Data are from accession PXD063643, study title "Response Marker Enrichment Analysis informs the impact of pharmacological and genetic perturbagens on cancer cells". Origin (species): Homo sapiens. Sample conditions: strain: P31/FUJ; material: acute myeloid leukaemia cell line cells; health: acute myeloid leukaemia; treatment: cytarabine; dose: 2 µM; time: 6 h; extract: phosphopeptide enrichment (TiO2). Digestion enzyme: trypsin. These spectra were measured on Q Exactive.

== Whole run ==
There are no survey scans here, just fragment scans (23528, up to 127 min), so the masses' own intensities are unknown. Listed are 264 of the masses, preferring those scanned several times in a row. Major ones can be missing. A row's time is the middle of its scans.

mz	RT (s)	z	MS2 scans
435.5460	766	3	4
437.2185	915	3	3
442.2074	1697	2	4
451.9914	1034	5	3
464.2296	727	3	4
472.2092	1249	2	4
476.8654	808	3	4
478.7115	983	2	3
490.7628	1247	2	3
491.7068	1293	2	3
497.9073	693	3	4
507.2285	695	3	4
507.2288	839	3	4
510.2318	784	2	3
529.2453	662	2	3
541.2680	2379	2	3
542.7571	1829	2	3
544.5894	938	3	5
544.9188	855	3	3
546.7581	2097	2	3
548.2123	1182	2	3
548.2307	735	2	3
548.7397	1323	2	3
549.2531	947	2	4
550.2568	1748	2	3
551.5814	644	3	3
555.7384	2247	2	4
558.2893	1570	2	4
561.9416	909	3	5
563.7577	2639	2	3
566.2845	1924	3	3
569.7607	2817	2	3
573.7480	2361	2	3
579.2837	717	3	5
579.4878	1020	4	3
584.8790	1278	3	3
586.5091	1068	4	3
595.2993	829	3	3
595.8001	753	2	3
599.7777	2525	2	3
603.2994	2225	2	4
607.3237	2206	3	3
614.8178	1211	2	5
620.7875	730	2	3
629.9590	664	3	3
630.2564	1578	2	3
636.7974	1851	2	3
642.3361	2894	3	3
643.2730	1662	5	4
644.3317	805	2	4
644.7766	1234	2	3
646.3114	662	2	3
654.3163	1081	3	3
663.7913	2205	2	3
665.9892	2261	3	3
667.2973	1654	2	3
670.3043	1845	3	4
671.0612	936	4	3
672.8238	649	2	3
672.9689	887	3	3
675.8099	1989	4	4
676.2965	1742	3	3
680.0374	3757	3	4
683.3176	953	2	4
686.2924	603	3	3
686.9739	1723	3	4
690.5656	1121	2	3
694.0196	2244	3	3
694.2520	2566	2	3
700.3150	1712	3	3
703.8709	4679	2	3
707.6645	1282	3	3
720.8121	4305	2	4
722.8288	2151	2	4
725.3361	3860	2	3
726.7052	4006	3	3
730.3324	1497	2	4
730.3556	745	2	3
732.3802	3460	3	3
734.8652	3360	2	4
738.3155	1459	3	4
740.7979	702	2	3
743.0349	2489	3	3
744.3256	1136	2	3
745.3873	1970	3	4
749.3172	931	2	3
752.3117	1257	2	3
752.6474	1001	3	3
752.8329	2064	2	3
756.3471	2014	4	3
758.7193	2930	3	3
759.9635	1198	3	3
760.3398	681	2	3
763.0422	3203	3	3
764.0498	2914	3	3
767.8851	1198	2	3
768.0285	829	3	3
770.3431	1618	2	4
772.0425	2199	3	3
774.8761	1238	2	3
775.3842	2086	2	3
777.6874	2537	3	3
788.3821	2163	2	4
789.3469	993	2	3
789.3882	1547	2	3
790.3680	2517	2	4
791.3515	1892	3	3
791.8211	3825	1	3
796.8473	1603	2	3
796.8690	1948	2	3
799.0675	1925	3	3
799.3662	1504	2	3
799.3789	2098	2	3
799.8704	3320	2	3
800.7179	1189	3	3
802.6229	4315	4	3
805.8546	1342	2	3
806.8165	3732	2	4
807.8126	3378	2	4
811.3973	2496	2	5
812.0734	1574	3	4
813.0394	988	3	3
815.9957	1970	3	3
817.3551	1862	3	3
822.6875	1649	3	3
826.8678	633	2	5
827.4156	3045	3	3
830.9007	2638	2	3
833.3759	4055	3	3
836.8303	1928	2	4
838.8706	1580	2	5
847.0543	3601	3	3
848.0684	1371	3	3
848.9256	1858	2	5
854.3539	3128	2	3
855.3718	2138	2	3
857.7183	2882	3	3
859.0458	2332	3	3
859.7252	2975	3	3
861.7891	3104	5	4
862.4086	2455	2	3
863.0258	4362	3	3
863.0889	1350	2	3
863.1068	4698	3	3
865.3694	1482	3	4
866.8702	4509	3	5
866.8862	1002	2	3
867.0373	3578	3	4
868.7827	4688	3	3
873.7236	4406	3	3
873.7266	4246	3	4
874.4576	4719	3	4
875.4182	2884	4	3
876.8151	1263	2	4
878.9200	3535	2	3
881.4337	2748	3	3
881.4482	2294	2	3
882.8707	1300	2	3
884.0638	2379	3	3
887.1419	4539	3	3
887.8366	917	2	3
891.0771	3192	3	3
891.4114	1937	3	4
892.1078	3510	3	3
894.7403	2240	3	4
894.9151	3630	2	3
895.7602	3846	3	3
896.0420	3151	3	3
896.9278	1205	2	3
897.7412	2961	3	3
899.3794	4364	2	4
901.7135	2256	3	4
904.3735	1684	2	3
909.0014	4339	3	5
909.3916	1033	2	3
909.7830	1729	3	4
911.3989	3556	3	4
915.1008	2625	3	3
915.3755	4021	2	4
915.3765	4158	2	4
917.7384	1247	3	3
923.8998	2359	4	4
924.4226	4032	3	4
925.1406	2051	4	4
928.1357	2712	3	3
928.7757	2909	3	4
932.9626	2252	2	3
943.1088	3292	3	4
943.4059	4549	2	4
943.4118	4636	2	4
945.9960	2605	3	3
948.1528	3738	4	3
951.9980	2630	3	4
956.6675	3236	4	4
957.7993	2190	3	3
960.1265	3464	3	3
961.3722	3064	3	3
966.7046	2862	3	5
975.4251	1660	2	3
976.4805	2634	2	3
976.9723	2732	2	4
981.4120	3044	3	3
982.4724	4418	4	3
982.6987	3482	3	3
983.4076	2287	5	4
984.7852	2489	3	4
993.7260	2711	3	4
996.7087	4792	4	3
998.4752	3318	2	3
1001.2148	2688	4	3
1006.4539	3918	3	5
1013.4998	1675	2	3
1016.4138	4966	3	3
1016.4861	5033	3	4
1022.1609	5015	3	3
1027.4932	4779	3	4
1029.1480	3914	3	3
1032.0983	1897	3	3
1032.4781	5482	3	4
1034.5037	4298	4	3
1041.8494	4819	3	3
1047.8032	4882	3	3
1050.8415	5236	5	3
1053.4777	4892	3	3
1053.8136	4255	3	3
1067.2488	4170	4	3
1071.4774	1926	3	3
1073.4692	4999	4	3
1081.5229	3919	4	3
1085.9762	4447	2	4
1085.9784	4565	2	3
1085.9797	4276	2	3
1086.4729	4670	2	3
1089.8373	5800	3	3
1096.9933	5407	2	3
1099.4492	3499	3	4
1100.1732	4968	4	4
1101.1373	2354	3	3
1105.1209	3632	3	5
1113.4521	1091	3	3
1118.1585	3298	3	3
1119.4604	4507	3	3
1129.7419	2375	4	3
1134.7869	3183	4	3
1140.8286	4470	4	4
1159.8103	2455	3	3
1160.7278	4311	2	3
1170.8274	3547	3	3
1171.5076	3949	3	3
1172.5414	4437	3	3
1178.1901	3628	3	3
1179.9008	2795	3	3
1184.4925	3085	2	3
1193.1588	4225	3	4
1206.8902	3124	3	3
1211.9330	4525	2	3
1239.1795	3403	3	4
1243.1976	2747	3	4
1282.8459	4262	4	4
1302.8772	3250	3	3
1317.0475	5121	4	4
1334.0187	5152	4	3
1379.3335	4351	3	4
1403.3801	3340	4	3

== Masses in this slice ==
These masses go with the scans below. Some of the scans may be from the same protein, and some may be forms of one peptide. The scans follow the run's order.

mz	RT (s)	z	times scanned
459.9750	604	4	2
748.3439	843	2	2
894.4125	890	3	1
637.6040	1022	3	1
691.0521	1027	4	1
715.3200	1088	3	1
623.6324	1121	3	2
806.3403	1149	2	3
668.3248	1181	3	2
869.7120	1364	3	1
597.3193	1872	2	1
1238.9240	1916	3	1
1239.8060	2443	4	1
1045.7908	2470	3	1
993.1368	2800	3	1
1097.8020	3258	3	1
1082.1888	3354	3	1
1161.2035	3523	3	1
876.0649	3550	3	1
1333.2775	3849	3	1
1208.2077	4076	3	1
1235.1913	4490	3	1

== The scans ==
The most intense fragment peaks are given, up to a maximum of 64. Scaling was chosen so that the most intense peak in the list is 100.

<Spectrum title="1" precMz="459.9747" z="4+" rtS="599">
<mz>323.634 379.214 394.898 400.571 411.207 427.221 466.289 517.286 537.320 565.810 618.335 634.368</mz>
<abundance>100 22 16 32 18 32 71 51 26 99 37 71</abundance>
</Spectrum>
Sequences that fit: {"ANS(ph)PEKPPEAGAAHKPR": "low"}
Source protein: Leucine-rich repeat and WD repeat-containing protein 1 (LRWD1, Q9UFC0), if the peptide is right
Annotated peaks: 537.32 y4, 517.29 y10²⁺, 565.81 y11²⁺

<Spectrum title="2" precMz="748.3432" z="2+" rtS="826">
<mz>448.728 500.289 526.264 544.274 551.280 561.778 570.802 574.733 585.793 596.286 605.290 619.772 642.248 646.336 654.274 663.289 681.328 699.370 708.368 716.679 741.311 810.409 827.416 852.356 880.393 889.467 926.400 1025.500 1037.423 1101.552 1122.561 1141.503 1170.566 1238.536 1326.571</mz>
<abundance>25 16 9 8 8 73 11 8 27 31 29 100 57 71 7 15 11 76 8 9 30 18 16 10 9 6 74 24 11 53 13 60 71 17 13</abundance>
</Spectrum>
Sequences that fit: {"VASPSQGQVGSSS(ph)PK": "low", "VASPSQGQVGSS(ph)SPK": "very low", "VASPSQGQVGS(ph)SSPK": "very low"}
Source protein: Plakophilin-4 (PKP4, Q99569)
Annotated peaks, taking the likeliest candidate: 642.25 y6, 741.31 y7, 926.40 y9, 1141.50 y11, 1238.54 y12, 619.77 y12²⁺, 663.29 y13²⁺, 544.27 y6-H3PO4, 852.36 y8-NH3, 1037.42 y10-NH3, 654.27 y13-H2O²⁺

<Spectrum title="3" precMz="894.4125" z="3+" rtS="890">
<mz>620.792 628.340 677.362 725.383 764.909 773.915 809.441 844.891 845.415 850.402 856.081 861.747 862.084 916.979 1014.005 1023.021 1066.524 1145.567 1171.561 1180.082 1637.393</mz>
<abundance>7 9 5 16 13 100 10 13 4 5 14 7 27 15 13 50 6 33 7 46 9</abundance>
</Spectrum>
Sequences that fit: {"SHS(ph)GTSPDNTAPPPPPPRPQPSHSR": "low", "SHSGTS(ph)PDNTAPPPPPPRPQPSHSR": "very low", "SHSGT(ph)SPDNTAPPPPPPRPQPSHSR": "very low"}
Source protein: RalBP1-associated Eps domain-containing protein 1 (REPS1, Q96D71)
Annotated peaks, taking the likeliest candidate: 628.34 y11²⁺, 725.38 y13²⁺, 773.92 y14²⁺, 809.44 y15²⁺, 916.98 y17²⁺, 1023.02 y19²⁺, 1066.52 y20²⁺, 1145.57 y22²⁺, 764.91 y14-H2O²⁺, 1014.01 y19-H2O²⁺, 1180.08 y23-H3PO4²⁺, 861.75 precursor-H3PO4³⁺

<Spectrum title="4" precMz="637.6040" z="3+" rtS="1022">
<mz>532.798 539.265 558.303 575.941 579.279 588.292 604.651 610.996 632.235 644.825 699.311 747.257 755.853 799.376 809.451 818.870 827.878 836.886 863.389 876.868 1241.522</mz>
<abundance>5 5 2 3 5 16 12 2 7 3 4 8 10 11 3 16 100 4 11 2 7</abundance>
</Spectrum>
Sequences that fit: {"SAGSLRPS(ph)QSLDC(cam)C(cam)HR": "low", "SAGSLRPSQS(ph)LDC(cam)C(cam)HR": "low"}
Source protein: DENN domain-containing protein 1C (DENND1C, Q8IV53)
Annotated peaks, taking the likeliest candidate: 632.24 y4, 747.26 y5, 876.87 y14²⁺, 1241.52 y10-H3PO4, 699.31 y11-H3PO4²⁺, 755.85 y12-H3PO4²⁺, 799.38 y13-H3PO4²⁺, 827.88 y14-H3PO4²⁺, 863.39 y15-H3PO4²⁺

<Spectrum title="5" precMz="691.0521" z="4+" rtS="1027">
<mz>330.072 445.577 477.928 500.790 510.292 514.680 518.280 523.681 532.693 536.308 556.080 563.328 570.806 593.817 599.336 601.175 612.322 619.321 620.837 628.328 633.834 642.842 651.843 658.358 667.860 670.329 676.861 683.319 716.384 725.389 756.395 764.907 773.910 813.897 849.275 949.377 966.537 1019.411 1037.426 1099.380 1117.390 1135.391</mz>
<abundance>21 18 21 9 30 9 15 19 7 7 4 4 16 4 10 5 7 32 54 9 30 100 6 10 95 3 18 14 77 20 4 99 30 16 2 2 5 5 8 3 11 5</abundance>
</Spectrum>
Sequences that fit: {"S(ph)HSGTSPDNTAPPPPPPRPQPSHS(ph)R": "very low", "S(ph)HSGTSPDNTAPPPPPPRPQPS(ph)HSR": "very low", "SHSGTS(ph)PDNTAPPPPPPRPQPSHS(ph)R": "very low", "SHSGTS(ph)PDNTAPPPPPPRPQPS(ph)HSR": "very low"}
Source protein: RalBP1-associated Eps domain-containing protein 1 (REPS1, Q96D71), if the peptide is right
Annotated peaks, taking the likeliest candidate: 813.90 y14²⁺, 849.28 b8, 532.69 b10²⁺, 1135.39 b11, 570.81 y10-H3PO4²⁺, 619.32 y11-H3PO4²⁺, 667.86 y12-H3PO4²⁺, 716.38 y13-H3PO4²⁺, 764.91 y14-H3PO4²⁺, 523.68 b10-H2O²⁺, 1037.43 b11-H3PO4, 1117.39 b11-H2O

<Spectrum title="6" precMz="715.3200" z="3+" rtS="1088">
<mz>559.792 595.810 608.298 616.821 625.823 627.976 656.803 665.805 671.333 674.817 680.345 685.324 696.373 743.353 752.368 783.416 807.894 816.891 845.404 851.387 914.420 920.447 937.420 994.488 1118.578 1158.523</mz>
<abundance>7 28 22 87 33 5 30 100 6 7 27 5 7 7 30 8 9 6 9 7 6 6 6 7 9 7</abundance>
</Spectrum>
Sequences that fit: {"S(ph)LSSGESGPGSPTHSHSLSPR": "very low", "SLSS(ph)GESGPGSPTHSHSLSPR": "very low", "SLS(ph)SGESGPGSPTHSHSLSPR": "very low"}
Source protein: Microtubule-associated serine/threonine-protein kinase 2 (MAST2, Q6P0Q8)
Annotated peaks, taking the likeliest candidate: 696.37 y6, 783.42 y7, 1118.58 y10, 559.79 y10²⁺, 680.35 y13²⁺, 752.37 y15²⁺, 816.89 y16²⁺, 845.40 y17²⁺, 671.33 y13-H2O²⁺, 807.89 y16-H2O²⁺

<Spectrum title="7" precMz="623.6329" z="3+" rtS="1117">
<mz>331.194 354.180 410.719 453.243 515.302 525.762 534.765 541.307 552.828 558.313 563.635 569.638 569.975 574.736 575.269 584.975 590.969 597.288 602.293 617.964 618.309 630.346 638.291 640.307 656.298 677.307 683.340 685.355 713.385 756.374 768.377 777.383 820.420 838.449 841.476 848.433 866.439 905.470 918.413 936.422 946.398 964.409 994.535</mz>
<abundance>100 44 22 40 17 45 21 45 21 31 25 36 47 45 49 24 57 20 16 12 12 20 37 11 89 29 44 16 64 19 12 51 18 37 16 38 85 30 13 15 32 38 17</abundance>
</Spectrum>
Sequences that fit: {"ETERAS(ph)PIKM(ox)DLAPSK": "medium", "ET(ph)ERASPIKM(ox)DLAPSK": "very low"}
Source protein: Microtubule-associated protein 4 (MAP4, P27816)
Annotated peaks, taking the likeliest candidate: 331.19 y3, 630.35 y6, 777.38 y7, 905.47 y8, 453.24 y8²⁺, 558.31 y10²⁺, 964.41 b8, 713.39 y7-CH4SO, 841.48 y8-CH4SO, 656.30 b6-H3PO4, 866.44 b8-H3PO4, 946.40 b8-H2O, 994.54 b9-H3PO4, 685.36 b12-H3PO4²⁺, 936.42 a8, 590.97 precursor-H3PO4³⁺, 617.96 precursor-NH3³⁺

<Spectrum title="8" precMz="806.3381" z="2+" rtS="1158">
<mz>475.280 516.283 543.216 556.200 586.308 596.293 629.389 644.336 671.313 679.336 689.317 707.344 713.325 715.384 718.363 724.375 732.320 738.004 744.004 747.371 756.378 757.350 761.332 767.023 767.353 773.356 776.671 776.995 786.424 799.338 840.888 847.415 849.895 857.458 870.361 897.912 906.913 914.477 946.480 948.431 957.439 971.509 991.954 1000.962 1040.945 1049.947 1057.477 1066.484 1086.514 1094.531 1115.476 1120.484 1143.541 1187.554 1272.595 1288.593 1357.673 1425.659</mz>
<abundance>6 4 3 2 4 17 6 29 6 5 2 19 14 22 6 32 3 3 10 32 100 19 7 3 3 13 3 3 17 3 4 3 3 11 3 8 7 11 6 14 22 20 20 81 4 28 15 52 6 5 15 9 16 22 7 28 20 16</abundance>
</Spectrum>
Sequences that fit: unknown

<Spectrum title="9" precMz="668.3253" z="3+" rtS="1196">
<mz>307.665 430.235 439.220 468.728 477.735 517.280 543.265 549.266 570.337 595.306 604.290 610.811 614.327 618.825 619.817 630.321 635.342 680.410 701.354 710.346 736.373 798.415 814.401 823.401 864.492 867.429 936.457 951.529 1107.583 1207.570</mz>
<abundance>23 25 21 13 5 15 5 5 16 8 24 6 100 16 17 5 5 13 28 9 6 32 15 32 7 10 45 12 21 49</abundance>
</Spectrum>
Sequences that fit: {"LKPGGVGAPSSSS(ph)PSPSPSAR": "medium", "LKPGGVGAPSSS(ph)SPSPSPSAR": "very low"}
Source protein: Symplekin (SYMPK, Q92797)
Annotated peaks, taking the likeliest candidate: 430.24 y4, 517.28 y5, 614.33 y6, 307.67 y6²⁺, 701.35 y7, 798.42 y8, 680.41 b8, 864.49 b10, 951.53 b11, 867.43 y9-H3PO4, 477.74 y10-H3PO4²⁺, 1107.58 b13-H3PO4

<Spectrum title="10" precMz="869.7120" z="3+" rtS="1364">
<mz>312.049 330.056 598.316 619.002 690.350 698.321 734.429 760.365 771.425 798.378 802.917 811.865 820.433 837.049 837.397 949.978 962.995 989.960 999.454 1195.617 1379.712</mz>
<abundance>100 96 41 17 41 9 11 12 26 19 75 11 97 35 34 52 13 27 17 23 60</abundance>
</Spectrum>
Sequences that fit: {"DTLS(ph)NPQS(ph)PQPSPYNSPKPQHK": "low", "DT(ph)LSNPQS(ph)PQPSPYNSPKPQHK": "very low"}
Source protein: E3 ubiquitin-protein ligase NEDD4-like (NEDD4L, Q96PU5), if the peptide is right
Annotated peaks, taking the likeliest candidate: 734.43 y6, 1195.62 y10, 598.32 y10²⁺, 1379.71 y12, 690.35 y12²⁺, 802.92 y14²⁺, 949.98 y17-H3PO4²⁺, 989.96 y17-H2O²⁺, 837.05 precursor-H3PO4³⁺

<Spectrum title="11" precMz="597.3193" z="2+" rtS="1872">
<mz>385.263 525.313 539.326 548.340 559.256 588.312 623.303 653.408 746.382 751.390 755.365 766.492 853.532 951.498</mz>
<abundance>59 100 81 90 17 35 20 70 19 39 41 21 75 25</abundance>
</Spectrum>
Sequences that fit: {"ELSLKAS(ph)PLR": "high"}
Source protein: RNA N(6)-adenosine-methyltransferase METTL16 (METTL16, Q86W50)
Annotated peaks: 385.26 y3, 623.30 y5, 751.39 y6, 951.50 y8, 525.31 y5-H3PO4, 653.41 y6-H3PO4, 766.49 y7-H3PO4, 853.53 y8-H3PO4, 548.34 precursor-H3PO4²⁺, 588.31 precursor-H2O²⁺

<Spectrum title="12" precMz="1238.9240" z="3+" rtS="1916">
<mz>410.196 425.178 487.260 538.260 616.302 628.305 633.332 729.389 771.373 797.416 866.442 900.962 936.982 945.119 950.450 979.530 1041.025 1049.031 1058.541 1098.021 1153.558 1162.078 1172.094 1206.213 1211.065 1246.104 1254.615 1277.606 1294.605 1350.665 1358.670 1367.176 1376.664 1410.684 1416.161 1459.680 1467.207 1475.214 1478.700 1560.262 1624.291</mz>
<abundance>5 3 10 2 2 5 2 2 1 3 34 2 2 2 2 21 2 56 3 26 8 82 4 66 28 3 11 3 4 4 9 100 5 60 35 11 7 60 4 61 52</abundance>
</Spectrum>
Sequences that fit: {"LQQGAGLESPQGQPEPGAAS(ph)PQRQQDLHLESPQR": "fairly high"}
Source protein: Coiled-coil domain-containing protein 86 (CCDC86, Q9H6F5)
Annotated peaks: 487.26 y4, 616.30 y5, 729.39 y6, 866.44 y7, 979.53 y8, 1350.67 y11, 1098.02 y19²⁺, 1211.07 y21²⁺, 1416.16 y25²⁺, 1459.68 y26²⁺, 797.42 b8, 900.96 y15-H3PO4²⁺, 1049.03 y19-H3PO4²⁺, 1162.08 y21-H3PO4²⁺, 1254.62 y23-H3PO4²⁺, 1294.61 y23-H2O²⁺, 1367.18 y25-H3PO4²⁺, 1410.68 y26-H3PO4²⁺, 1475.21 y27-H3PO4²⁺, 1560.26 y29-H3PO4²⁺, 1624.29 y31-H3PO4²⁺, 538.26 b6-NH3, 1277.61 b13-NH3

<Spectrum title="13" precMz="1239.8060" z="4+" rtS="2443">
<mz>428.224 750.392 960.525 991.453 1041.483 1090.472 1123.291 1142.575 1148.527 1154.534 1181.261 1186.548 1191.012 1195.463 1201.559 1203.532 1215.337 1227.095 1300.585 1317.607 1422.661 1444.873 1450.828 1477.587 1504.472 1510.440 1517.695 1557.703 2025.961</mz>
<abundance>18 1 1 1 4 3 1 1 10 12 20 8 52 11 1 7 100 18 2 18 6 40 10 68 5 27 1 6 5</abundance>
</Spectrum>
Sequences that fit: no reliable match

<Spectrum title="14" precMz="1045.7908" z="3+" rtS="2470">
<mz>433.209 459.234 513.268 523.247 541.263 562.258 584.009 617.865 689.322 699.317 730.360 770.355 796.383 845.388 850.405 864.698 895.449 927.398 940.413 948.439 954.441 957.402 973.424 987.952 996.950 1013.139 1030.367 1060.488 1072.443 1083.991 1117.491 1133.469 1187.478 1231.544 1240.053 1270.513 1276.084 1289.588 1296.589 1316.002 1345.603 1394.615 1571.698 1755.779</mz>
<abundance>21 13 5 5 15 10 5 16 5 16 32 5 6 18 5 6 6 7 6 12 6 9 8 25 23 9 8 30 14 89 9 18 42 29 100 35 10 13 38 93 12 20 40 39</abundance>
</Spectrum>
Sequences that fit: {"SLASEAPS(ph)QPSLN(deam)GGSPEGVESQDGVDHFR": "very low", "SLASEAPSQPSLNGGS(ph)PEGVESQDGVDHFR selected as M+1": "very low", "S(ph)LASEAPSQPSLNGGSPEGVESQDGVDHFR selected as M+1": "very low"}
Source protein: DNA-binding protein SMUBP-2 (IGHMBP2, P38935), if the peptide is right
Annotated peaks, taking the likeliest candidate: 730.36 y6, 845.39 y7, 1060.49 y9, 1345.60 y12, 1571.70 y14, 1755.78 y17-NH3, 1083.99 y21-H2O²⁺, 1240.05 y24-H3PO4²⁺, 541.26 b6-H2O, 1231.54 b12-NH3, 1013.14 precursor-H3PO4³⁺

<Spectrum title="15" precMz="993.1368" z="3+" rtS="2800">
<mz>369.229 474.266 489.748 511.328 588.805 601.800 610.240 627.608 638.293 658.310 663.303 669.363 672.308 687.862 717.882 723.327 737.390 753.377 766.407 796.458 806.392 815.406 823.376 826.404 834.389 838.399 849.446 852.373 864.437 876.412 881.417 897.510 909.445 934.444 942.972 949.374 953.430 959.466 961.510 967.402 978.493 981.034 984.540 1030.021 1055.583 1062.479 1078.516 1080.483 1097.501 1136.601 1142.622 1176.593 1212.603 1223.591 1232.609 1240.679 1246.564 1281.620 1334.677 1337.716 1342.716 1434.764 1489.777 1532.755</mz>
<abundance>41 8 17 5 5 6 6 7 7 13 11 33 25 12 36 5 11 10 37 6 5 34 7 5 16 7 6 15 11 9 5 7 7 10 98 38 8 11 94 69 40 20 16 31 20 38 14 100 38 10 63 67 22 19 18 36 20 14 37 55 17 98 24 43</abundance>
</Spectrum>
Sequences that fit: no confident match

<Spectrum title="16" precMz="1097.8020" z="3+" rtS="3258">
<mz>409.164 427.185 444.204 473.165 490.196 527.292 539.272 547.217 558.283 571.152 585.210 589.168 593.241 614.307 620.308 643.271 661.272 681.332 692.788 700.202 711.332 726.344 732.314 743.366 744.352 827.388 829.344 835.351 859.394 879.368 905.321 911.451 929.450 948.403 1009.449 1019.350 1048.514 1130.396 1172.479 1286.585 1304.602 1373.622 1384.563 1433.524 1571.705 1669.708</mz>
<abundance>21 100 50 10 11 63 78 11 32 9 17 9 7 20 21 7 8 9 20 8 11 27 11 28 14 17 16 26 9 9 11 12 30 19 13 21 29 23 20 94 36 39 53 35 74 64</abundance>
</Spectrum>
Sequences that fit: {"ALSEEMADTLEEGSASPTSPDYS(ph)LDSPGPEK selected as M+1": "low", "ALSEEMADTLEEGSASPTSPDYSLDS(ph)PGPEK selected as M+1": "very low"}
Source protein: SAM and SH3 domain-containing protein 3 (SASH3, O75995)
Annotated peaks, taking the likeliest candidate: 527.29 y5, 614.31 y6, 1172.48 y10, 1384.56 y12, 692.79 y12²⁺, 1669.71 y15, 835.35 y15²⁺, 732.31 b7, 948.40 b9, 711.33 y7-H2O, 911.45 y9-H3PO4, 1286.59 y12-H3PO4, 1373.62 y13-H3PO4, 1571.71 y15-H3PO4, 643.27 b6-H2O, 829.34 b8-H2O

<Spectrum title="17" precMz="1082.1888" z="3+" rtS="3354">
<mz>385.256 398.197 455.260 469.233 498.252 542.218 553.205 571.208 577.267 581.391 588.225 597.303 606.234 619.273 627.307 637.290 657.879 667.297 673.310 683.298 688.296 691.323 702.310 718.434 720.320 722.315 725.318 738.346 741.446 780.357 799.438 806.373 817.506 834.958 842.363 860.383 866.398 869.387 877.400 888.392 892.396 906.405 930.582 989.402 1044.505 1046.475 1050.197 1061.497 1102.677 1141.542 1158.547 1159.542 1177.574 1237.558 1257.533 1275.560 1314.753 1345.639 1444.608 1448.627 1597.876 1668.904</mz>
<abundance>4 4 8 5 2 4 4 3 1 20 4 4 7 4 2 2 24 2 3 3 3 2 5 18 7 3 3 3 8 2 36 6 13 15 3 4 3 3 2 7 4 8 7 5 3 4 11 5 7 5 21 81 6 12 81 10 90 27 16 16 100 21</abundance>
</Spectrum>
Sequences that fit: {"SSSSQTLTQFDS(ph)NIAPADPDTAIVHPVPIR": "low", "SSSSQTLT(ph)QFDSNIAPADPDTAIVHPVPIR": "very low", "S(ph)SSSQTLTQFDSNIAPADPDTAIVHPVPIR": "very low"}
Source protein: RalBP1-associated Eps domain-containing protein 1 (REPS1, Q96D71), if the peptide is right
Annotated peaks, taking the likeliest candidate: 385.26 y3, 718.43 y6, 817.51 y7, 930.58 y8, 1102.68 y10, 1314.75 y12, 657.88 y12²⁺, 1597.88 y15, 799.44 y15²⁺, 1668.90 y16, 834.96 y16²⁺, 691.32 b7, 673.31 b7-H2O, 498.25 internal PDTAI

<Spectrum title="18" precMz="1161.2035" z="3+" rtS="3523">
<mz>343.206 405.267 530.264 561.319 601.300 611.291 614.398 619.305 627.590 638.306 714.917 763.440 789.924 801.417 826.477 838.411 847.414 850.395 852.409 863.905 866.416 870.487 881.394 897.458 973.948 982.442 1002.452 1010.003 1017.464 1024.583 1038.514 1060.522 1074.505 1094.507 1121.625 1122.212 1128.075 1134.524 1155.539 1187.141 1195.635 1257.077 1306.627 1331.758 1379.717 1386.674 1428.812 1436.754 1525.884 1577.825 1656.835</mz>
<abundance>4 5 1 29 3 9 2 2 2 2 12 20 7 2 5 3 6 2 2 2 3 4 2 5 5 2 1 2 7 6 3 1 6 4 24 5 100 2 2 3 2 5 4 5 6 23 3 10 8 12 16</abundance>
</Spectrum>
Sequences that fit: {"RNEAAS(ph)PGSGGGGGGLGPGAHGYGPSPIDLWLDAPR selected as M+1": "fairly high"}
Source protein: Homeobox protein Hox-A10 (HOXA10, P31260)
Annotated peaks: 343.21 y3, 870.49 y7, 1195.64 y10, 1379.72 y12, 1436.75 y13, 1656.84 y15, 897.46 y16²⁺, 1010.00 y19²⁺, 1038.51 y20²⁺, 1386.67 y30²⁺, 611.29 b6-H3PO4, 852.41 b9-H3PO4, 863.91 b21-H3PO4²⁺, 973.95 b23-H3PO4²⁺, 1002.45 b24-H3PO4²⁺, 1094.51 b26-H3PO4²⁺, 1257.08 b29-H3PO4²⁺

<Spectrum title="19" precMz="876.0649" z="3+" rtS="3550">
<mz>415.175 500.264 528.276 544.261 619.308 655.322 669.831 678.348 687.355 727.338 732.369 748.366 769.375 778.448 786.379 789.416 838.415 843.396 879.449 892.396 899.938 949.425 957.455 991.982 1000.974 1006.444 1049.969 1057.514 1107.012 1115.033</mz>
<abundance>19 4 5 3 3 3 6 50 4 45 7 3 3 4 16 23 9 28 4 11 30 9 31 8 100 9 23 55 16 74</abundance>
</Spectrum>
Sequences that fit: {"DALDLSDINSEPPRGS(ph)FPSFEPR": "fairly high"}
Source protein: Membrane-associated tyrosine- and threonine-specific cdc2-inhibitory kinase (PKMYT1, Q99640)
Annotated peaks: 732.37 y6, 879.45 y7, 727.34 y12²⁺, 892.40 y15²⁺, 1006.44 y17²⁺, 1049.97 y18²⁺, 415.18 b4, 528.28 b5, 843.40 b8, 957.46 b9, 678.35 y12-H3PO4²⁺, 786.38 y14-H3PO4²⁺, 899.94 y16-H3PO4²⁺, 1000.97 y18-H3PO4²⁺, 1057.51 y19-H3PO4²⁺, 1115.03 y20-H3PO4²⁺

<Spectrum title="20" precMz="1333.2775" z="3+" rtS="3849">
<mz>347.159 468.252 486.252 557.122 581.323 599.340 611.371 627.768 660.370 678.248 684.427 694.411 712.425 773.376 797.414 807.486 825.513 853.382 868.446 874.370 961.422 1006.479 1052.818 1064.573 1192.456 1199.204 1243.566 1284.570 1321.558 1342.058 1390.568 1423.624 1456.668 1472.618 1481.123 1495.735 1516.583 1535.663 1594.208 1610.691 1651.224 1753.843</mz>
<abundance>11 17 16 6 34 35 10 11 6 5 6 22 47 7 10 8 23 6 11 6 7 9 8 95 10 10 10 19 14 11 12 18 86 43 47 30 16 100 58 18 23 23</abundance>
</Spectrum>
Sequences that fit: {"LLTAAELLLDYDT(ph)GSEEAEEGAESSQ(deam)EPVAHTVSEPK selected as M+1": "very low", "LLTAAELLLDY(ph)DTGSEEAEEGAESSQEPVAHTVSEPK selected as M+2": "very low", "LLTAAELLLDYDTGS(ph)EEAEEGAESSQEPVAHTVSEPK selected as M+2": "very low", "LLTAAELLLDYDT(ph)GSEEAEEGAESSQEPVAHTVSEPK selected as M+2": "very low"}
Source protein: SAM and SH3 domain-containing protein 3 (SASH3, O75995)
Annotated peaks, taking the likeliest candidate: 797.41 y7, 868.45 y8, 1064.57 y10, 1753.84 y17, 1472.62 y27²⁺, 599.34 b6, 712.43 b7, 825.51 b8, 1284.57 y25-H3PO4²⁺, 1342.06 y26-H3PO4²⁺, 1423.62 y27-H3PO4²⁺, 1481.12 y28-H3PO4²⁺, 1594.21 y30-H3PO4²⁺, 581.32 b6-H2O, 694.41 b7-H2O, 807.49 b8-H2O, 684.43 a7

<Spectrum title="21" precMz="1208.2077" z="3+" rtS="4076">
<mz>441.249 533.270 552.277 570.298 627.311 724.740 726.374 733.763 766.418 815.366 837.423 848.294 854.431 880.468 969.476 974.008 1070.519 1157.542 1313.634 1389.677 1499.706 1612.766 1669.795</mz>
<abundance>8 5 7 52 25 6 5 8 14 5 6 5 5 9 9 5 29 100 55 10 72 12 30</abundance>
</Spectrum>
Sequences that fit: {"TDADSESDNSDNNTIFVQGLGEGVSTDQVGEFFK": "fairly high"}
Source protein: TATA-binding protein-associated factor 2N (TAF15, Q92804)
Annotated peaks: 441.25 y3, 570.30 y4, 627.31 y5, 726.37 y6, 854.43 y7, 969.48 y8, 1070.52 y9, 1157.54 y10, 1313.63 y12, 1499.71 y14, 1612.77 y15, 1669.80 y16, 552.28 y4-H2O, 837.42 y7-NH3

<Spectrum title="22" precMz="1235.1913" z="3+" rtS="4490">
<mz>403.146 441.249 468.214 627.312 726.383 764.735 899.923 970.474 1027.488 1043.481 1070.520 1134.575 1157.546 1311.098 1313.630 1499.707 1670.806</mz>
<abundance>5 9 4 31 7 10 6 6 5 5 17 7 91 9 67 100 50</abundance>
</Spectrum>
Sequences that fit: {"TDADSESDNS(ph)DNNTIFVQGLGEGVSTDQVGEFFK selected as M+1": "very low", "TDADSES(ph)DNSDNNTIFVQGLGEGVSTDQVGEFFK selected as M+1": "very low", "TDADS(ph)ESDNSDNNTIFVQGLGEGVSTDQVGEFFK selected as M+1": "very low", "TDADSESDNSDNNT(ph)IFVQGLGEGVSTDQVGEFFK selected as M+1": "very low"}
Source protein: TATA-binding protein-associated factor 2N (TAF15, Q92804), if the peptide is right
Annotated peaks, taking the likeliest candidate: 441.25 y3, 627.31 y5, 726.38 y6, 1070.52 y9, 1157.55 y10, 1313.63 y12, 1499.71 y14, 403.15 b4

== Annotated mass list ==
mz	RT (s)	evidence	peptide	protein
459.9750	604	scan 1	ANS(ph)PEKPPEAGAAHKPR (uncertain)	LRWD1, if the peptide is right
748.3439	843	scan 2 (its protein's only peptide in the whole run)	VASPSQGQVGSSS(ph)PK (site uncertain)	PKP4 (rests on one peptide)
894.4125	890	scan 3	SHS(ph)GTSPDNTAPPPPPPRPQPSHSR (site uncertain)	REPS1
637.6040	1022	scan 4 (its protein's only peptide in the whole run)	SAGSLRPS(ph)QSLDC(cam)C(cam)HR (site uncertain)	DENND1C (rests on one peptide)
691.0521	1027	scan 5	S(ph)HSGTSPDNTAPPPPPPRPQPSHS(ph)R (only a guess)	REPS1, if the peptide is right
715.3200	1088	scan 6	S(ph)LSSGESGPGSPTHSHSLSPR (site uncertain)	MAST2
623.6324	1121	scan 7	ETERAS(ph)PIKM(ox)DLAPSK (site uncertain)	MAP4
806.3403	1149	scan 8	unknown	-
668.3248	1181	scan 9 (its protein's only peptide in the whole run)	LKPGGVGAPSSSS(ph)PSPSPSAR (site uncertain)	SYMPK (rests on one peptide)
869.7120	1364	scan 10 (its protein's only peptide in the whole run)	DTLS(ph)NPQS(ph)PQPSPYNSPKPQHK (only a guess)	NEDD4L, if the peptide is right (rests on one peptide)
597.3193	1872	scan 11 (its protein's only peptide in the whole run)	ELSLKAS(ph)PLR	METTL16 (rests on one peptide)
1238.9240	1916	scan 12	LQQGAGLESPQGQPEPGAAS(ph)PQRQQDLHLESPQR	CCDC86
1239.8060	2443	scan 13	unknown	-
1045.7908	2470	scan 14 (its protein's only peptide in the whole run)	SLASEAPS(ph)QPSLN(deam)GGSPEGVESQDGVDHFR (only a guess)	IGHMBP2, if the peptide is right (rests on one peptide)
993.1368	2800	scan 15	unknown	-
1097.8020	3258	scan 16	ALSEEMADTLEEGSASPTSPDYS(ph)LDSPGPEK selected as M+1 (site uncertain)	SASH3
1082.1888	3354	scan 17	SSSSQTLTQFDS(ph)NIAPADPDTAIVHPVPIR (only a guess)	REPS1, if the peptide is right
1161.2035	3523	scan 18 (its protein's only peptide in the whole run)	RNEAAS(ph)PGSGGGGGGLGPGAHGYGPSPIDLWLDAPR selected as M+1	HOXA10 (rests on one peptide)
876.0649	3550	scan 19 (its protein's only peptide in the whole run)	DALDLSDINSEPPRGS(ph)FPSFEPR	PKMYT1 (rests on one peptide)
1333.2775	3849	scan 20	LLTAAELLLDYDT(ph)GSEEAEEGAESSQ(deam)EPVAHTVSEPK selected as M+1 (modification uncertain)	SASH3
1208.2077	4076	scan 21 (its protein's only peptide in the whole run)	TDADSESDNSDNNTIFVQGLGEGVSTDQVGEFFK	TAF15 (rests on one peptide)
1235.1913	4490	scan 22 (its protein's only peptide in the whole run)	TDADSESDNS(ph)DNNTIFVQGLGEGVSTDQVGEFFK selected as M+1 (only a guess)	TAF15, if the peptide is right (rests on one peptide)

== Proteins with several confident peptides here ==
- Scans 16 and 20: 2 peptides of SAM and SH3 domain-containing protein 3 (SASH3, O75995). These scans cover residues 95-125 and 306-342 of its 380 residues.